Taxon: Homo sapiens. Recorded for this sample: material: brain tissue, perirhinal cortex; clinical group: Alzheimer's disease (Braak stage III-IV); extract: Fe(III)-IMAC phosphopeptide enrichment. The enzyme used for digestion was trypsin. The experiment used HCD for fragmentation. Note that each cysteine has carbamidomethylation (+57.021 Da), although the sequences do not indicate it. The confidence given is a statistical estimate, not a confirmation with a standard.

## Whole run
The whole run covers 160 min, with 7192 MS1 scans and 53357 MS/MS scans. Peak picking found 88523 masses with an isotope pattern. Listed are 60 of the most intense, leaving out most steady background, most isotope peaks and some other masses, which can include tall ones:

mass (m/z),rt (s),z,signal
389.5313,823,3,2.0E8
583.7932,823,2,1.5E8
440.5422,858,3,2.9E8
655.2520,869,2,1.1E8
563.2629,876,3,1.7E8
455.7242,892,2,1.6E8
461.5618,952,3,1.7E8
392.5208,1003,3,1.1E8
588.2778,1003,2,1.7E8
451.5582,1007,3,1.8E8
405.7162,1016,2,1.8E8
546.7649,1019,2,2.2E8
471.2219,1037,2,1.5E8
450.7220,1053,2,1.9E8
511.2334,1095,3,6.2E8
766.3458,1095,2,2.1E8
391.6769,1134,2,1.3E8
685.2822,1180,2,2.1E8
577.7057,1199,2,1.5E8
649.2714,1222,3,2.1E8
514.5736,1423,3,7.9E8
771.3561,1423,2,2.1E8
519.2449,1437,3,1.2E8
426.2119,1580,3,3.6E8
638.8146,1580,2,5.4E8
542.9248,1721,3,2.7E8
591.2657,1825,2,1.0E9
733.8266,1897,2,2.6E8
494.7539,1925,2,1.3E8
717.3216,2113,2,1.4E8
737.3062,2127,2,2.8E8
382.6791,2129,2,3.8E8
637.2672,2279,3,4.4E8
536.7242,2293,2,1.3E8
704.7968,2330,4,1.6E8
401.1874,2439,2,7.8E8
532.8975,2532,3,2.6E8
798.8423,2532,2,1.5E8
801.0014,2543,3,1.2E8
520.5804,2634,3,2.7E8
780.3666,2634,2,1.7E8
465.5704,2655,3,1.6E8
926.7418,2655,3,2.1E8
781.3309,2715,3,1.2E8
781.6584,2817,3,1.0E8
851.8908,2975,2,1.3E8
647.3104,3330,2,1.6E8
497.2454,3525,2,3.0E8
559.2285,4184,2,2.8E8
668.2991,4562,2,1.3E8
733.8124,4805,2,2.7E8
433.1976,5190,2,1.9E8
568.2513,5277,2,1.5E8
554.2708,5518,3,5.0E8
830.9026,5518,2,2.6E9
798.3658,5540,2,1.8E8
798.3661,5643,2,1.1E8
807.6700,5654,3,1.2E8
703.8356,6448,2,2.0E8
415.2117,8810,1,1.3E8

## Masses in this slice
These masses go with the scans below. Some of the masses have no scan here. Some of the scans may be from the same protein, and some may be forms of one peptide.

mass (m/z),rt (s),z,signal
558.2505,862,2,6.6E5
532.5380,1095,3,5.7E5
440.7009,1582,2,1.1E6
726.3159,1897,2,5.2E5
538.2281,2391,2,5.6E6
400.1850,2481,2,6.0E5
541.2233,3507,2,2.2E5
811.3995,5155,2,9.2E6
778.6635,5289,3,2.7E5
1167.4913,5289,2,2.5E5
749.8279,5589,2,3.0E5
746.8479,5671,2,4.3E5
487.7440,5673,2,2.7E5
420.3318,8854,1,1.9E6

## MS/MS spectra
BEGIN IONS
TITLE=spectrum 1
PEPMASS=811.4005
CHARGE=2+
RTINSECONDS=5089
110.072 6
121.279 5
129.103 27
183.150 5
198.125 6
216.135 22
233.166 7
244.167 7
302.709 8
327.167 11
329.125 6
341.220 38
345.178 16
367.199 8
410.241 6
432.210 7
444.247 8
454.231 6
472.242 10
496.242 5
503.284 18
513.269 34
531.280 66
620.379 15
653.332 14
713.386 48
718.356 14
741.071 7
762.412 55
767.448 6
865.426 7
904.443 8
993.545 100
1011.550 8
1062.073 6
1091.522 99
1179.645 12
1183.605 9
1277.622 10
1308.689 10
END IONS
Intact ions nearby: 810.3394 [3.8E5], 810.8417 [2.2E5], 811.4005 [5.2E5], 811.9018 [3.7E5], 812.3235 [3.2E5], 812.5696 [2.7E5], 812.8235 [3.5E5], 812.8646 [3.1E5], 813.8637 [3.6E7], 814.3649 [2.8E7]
Likeliest peptide: SKESVPEFPLS(ph)PPK (99%)
Assignments:
ion	m/z
y1-H2O	129.103
b2-H2O	198.125
b2	216.135
y2	244.167
b3-H2O	327.167
y3	341.220
b3	345.178
y4-H3PO4	410.241
b4	432.210
internal KESV	444.247
a5	503.284
b5-H2O	513.269
b5	531.280
y6-H3PO4	620.379
y6	718.356
p-H3PO4++	762.412
y7-H3PO4	767.448
y7	865.426
b8	904.443
y9-H3PO4	993.545
y9	1091.522
y11-H3PO4	1179.645
b11-H3PO4	1183.605
y11	1277.622
y12-H3PO4	1308.689

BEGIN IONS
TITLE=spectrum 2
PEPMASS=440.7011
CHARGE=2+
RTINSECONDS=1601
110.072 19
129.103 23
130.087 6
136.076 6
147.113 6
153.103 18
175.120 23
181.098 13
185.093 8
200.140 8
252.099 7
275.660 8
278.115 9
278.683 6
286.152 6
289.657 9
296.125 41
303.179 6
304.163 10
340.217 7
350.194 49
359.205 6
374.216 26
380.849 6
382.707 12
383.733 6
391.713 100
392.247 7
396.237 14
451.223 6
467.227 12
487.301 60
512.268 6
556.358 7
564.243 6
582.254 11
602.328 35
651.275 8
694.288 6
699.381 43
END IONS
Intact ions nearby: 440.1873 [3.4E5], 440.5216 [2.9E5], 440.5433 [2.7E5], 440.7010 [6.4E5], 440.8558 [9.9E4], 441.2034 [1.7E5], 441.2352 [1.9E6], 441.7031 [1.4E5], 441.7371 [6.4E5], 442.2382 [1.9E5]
Likeliest peptide: T(ph)PDIAQR (99%)
Assignments:
ion	m/z
y1	175.120
b2-H3PO4	181.098
y2-NH3	286.152
b3-H3PO4	296.125
y2	303.179
y6++	350.194
y3	374.216
p-H3PO4++	391.713
y4	487.301
y5	602.328
y6	699.381

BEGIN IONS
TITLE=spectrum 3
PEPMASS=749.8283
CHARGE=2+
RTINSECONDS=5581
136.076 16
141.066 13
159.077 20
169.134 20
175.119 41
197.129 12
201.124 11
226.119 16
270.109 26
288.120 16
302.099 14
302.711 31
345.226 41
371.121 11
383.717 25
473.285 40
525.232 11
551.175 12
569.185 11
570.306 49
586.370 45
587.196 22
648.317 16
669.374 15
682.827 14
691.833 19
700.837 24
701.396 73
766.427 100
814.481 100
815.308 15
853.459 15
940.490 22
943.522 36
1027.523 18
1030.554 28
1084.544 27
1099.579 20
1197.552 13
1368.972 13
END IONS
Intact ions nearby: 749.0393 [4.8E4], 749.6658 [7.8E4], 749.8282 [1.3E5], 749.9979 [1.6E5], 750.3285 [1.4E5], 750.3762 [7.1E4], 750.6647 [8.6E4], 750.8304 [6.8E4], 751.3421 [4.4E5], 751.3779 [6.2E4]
Likeliest peptide: N(deam)GES(ph)SELDLQGIR (90%)
Assignments:
ion	m/z
y1	175.119
b3	302.099
y3	345.226
b4-H3PO4	371.121
y4	473.285
y5	586.370
b6-H3PO4	587.196
p-H3PO4++	700.837
y6	701.396
y7	814.481
b8-H3PO4	815.308
y8	943.522
y9	1030.554
y10-H3PO4	1099.579
y10	1197.552

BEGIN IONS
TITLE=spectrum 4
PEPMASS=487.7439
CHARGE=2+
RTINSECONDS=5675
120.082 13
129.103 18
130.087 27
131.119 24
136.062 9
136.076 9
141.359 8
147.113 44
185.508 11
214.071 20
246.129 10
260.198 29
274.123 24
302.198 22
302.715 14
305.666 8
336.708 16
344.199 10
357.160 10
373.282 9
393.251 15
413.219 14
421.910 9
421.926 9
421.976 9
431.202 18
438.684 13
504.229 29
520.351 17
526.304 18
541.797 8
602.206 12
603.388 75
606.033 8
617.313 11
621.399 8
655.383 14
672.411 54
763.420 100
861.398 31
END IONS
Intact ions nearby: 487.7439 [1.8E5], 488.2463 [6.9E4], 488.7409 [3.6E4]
Likeliest peptide: LCT(ph)FILK (99%)
Assignments:
ion	m/z
imm(F)	120.082
y1-H2O	129.103
y1-NH3	130.087
y1	147.113
a2	246.129
y2	260.198
b2	274.123
y5-H3PO4++	302.198
b3-H3PO4	357.160
y3	373.282
y6++	431.202
b4-H3PO4	504.229
y4	520.351
b4	602.206
y5-H3PO4	603.388
b5-H3PO4	617.313
y6-H3PO4	763.420
y6	861.398

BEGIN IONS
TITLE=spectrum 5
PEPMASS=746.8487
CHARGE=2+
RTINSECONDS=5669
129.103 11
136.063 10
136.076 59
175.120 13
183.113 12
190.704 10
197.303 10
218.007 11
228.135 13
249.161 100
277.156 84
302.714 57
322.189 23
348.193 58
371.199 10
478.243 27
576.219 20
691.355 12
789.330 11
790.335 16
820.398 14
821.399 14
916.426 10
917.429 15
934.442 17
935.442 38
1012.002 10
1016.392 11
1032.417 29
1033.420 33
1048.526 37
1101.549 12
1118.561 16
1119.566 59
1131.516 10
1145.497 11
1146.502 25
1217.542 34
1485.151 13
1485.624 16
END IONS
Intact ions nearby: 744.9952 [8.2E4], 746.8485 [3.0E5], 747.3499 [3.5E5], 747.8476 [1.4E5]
Likeliest peptide: IYALNENVSS(ph)FR (60%); or IYALNENVS(ph)SFR (40%)
Assignments (first sequence):
ion	m/z
imm(Y)	136.076
y1	175.120
internal LN	228.135
a2	249.161
b2	277.156
y2	322.189
b3	348.193
y4-H3PO4	478.243
y4	576.219
y6-H3PO4	691.355
y6	789.330
y7-H3PO4	820.398
y7-H3PO4 isotope	821.399
y8-H3PO4	934.442
y8	1032.417
y8 isotope	1033.420
y10-H3PO4	1118.561
y9	1145.497

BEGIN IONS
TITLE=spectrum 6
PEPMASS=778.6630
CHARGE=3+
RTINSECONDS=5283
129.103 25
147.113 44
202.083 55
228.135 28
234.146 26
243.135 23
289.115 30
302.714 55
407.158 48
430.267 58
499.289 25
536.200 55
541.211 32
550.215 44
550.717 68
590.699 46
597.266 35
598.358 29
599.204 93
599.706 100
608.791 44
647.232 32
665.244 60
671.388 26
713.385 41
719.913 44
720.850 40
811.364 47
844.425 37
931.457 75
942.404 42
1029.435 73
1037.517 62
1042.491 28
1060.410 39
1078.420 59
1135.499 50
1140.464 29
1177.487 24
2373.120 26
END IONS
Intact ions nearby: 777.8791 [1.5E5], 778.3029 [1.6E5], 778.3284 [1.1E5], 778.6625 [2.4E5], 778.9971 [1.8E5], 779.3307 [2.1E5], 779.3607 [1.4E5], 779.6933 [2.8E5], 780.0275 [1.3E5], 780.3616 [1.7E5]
Likeliest peptide: SNSLDDSTEEVQSMDVS(ph)PVSK (99%)
Assignments:
ion	m/z
y1-H2O	129.103
y1	147.113
b2	202.083
internal VQ	228.135
y2	234.146
b3	289.115
y4	430.267
y5-H3PO4	499.289
y5	597.266
y6-H3PO4	598.358
y7-H3PO4	713.385
y7	811.364
y8-H3PO4	844.425
y9-H3PO4	931.457
y8	942.404
y9	1029.435
b10-H2O	1060.410
b10	1078.420
y10-NH3	1140.464
b11	1177.487

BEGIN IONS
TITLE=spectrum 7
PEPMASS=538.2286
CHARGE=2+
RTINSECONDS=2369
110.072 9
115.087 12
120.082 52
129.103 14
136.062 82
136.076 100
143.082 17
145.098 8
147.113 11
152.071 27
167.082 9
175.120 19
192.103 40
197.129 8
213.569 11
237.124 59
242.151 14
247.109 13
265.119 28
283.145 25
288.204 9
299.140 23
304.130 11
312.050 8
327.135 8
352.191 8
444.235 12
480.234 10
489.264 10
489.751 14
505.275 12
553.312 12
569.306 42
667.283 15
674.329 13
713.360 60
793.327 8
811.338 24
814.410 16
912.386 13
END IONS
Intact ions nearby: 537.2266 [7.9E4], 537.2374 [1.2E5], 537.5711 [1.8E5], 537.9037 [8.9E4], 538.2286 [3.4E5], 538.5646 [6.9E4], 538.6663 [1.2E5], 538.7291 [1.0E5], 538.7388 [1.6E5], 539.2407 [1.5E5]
Likeliest peptide: YTGSPDS(ph)LR (99%)
Assignments:
ion	m/z
imm(Y)	136.076
y1	175.120
a2	237.124
b2-H2O	247.109
b2	265.119
y2	288.204
b3-H2O	304.130
y5-H3PO4	569.306
y5	667.283
y7-H3PO4	713.360
y7-H2O	793.327
y7	811.338
y8-H3PO4	814.410
y8	912.386

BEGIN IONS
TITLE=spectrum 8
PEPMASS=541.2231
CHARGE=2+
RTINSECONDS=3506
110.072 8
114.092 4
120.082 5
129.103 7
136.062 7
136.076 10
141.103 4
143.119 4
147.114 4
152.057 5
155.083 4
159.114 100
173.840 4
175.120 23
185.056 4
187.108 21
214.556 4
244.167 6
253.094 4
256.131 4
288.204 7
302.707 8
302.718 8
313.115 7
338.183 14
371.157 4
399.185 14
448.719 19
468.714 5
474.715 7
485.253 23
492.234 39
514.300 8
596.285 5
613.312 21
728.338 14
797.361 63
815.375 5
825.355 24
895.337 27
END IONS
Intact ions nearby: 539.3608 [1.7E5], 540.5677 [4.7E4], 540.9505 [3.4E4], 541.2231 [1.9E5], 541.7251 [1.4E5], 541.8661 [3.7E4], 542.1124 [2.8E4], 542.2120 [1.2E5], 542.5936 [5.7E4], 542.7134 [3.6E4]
Likeliest peptide: SVS(ph)DQFYR (99%)
Assignments:
ion	m/z
imm(F)	120.082
imm(Y)	136.076
a2	159.114
y1	175.120
b2	187.108
b3-H3PO4	256.131
y2	338.183
b4-H3PO4	371.157
y6-H3PO4++	399.185
y7-H3PO4++	448.719
y3	485.253
p-H3PO4++	492.234
y4-NH3	596.285
y4	613.312
y5	728.338
y6-H3PO4	797.361
y6	895.337

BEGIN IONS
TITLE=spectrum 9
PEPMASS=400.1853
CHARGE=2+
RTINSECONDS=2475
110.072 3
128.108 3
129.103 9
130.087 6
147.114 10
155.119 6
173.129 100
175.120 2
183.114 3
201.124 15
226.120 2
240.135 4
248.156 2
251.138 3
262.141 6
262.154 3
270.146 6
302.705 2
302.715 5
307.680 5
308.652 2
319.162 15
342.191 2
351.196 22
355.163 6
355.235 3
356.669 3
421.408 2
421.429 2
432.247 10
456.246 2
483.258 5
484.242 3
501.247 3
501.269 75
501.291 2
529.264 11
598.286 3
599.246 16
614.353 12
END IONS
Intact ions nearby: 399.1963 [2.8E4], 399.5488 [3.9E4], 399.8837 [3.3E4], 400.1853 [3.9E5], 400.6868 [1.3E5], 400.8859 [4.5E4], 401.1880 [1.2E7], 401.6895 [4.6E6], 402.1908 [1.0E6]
Likeliest peptide: SLS(ph)LGDK (99%)
Assignments:
ion	m/z
y1-H2O	129.103
y1-NH3	130.087
y1	147.114
a2	173.129
b2-H2O	183.114
b2	201.124
y5-H3PO4++	251.138
y2	262.141
b3-H3PO4	270.146
y6-H3PO4++	307.680
y3	319.162
p-H3PO4++	351.196
y6++	356.669
y4	432.247
y5-H3PO4	501.269
y5	599.246
y6-H3PO4	614.353

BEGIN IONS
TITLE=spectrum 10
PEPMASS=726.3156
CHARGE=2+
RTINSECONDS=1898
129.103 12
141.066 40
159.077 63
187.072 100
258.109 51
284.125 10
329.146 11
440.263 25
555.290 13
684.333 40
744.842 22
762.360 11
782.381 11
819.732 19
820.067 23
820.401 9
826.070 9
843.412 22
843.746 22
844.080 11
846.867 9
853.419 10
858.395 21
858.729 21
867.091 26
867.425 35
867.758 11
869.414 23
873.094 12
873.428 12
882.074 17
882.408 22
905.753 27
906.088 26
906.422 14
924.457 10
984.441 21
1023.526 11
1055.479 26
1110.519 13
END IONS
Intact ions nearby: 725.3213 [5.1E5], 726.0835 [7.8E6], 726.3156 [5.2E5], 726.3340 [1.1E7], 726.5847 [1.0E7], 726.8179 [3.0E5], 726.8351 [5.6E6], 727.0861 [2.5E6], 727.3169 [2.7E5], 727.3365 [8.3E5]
Likeliest peptide: none found

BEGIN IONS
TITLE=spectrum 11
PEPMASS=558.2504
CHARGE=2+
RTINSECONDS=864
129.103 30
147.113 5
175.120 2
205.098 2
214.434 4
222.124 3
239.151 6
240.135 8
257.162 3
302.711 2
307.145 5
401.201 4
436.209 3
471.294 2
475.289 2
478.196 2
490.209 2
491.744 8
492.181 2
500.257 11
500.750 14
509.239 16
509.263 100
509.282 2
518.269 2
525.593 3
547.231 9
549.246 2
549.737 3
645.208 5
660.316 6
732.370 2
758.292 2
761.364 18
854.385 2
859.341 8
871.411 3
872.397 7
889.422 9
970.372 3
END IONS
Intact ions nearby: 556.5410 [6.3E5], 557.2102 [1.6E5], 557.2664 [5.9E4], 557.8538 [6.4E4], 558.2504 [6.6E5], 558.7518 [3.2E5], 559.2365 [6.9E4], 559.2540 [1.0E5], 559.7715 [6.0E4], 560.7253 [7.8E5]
Likeliest peptide: KQTIGNS(ph)CK (99%)
Assignments:
ion	m/z
y1-H2O	129.103
y1	147.113
b2-H2O	239.151
b2-NH3	240.135
b2	257.162
y2	307.145
b8-H3PO4++	436.209
b4	471.294
y4-H3PO4	490.209
p-H3PO4++	509.263
y5-H3PO4	547.231
p-H2O++	549.246
p-NH3++	549.737
y5	645.208
y6-H3PO4	660.316
y6	758.292
y7-H3PO4	761.364
y7	859.341
b8-H3PO4	871.411
y8-H3PO4	889.422
y8-NH3	970.372

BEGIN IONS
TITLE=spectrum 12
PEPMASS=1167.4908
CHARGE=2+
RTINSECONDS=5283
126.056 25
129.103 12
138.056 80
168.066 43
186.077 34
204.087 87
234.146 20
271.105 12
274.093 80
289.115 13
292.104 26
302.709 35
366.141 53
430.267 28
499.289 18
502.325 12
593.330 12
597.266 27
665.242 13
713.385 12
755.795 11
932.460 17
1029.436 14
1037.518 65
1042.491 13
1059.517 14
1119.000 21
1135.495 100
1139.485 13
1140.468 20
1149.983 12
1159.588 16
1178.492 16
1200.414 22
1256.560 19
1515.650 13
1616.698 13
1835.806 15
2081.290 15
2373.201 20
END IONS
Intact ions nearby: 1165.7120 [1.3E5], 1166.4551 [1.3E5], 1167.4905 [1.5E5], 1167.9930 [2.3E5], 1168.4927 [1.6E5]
The same neutral mass as scan 6, in a different charge state and at about the same time. Shared peaks include that scan's b3, y2, y4, y5 and y9.
Likeliest peptide: SNSLDDSTEEVQSMDVS(ph)PVSK (90%)
Assignments:
ion	m/z
y1-H2O	129.103
y2	234.146
b3-H2O	271.105
b3	289.115
y4	430.267
y5-H3PO4	499.289
y5	597.266
y7-H3PO4	713.385
y9	1029.436
y10-H3PO4	1059.517
y10-H2O	1139.485
y10-NH3	1140.468
y11	1256.560

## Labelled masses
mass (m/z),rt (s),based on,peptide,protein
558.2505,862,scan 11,KQTIGNS(ph)CK,EIF5
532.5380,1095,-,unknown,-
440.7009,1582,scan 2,T(ph)PDIAQR,STK39
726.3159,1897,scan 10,unknown,-
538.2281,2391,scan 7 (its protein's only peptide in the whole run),YTGSPDS(ph)LR,PLXNA4 (or a close relative) (rests on one peptide)
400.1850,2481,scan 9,SLS(ph)LGDK,SYNRG
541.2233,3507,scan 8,SVS(ph)DQFYR,EIF5
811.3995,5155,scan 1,SKESVPEFPLS(ph)PPK,STMN1
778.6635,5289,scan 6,SNSLDDSTEEVQSMDVS(ph)PVSK,MAP7D2
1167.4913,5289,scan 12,SNSLDDSTEEVQSMDVS(ph)PVSK,MAP7D2
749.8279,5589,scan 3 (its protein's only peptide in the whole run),N(deam)GES(ph)SELDLQGIR,CNPY2 (rests on one peptide)
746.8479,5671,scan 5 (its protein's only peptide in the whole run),IYALNENVSS(ph)FR (site uncertain),UVRAG (rests on one peptide)
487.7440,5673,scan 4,LCT(ph)FILK,EIF5
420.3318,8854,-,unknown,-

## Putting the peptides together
- Scans 4, 8 and 11: 3 peptides of Eukaryotic translation initiation factor 5 (EIF5, P55010). These scans cover residues 8-15, 115-123 and 137-143 of its 431 residues.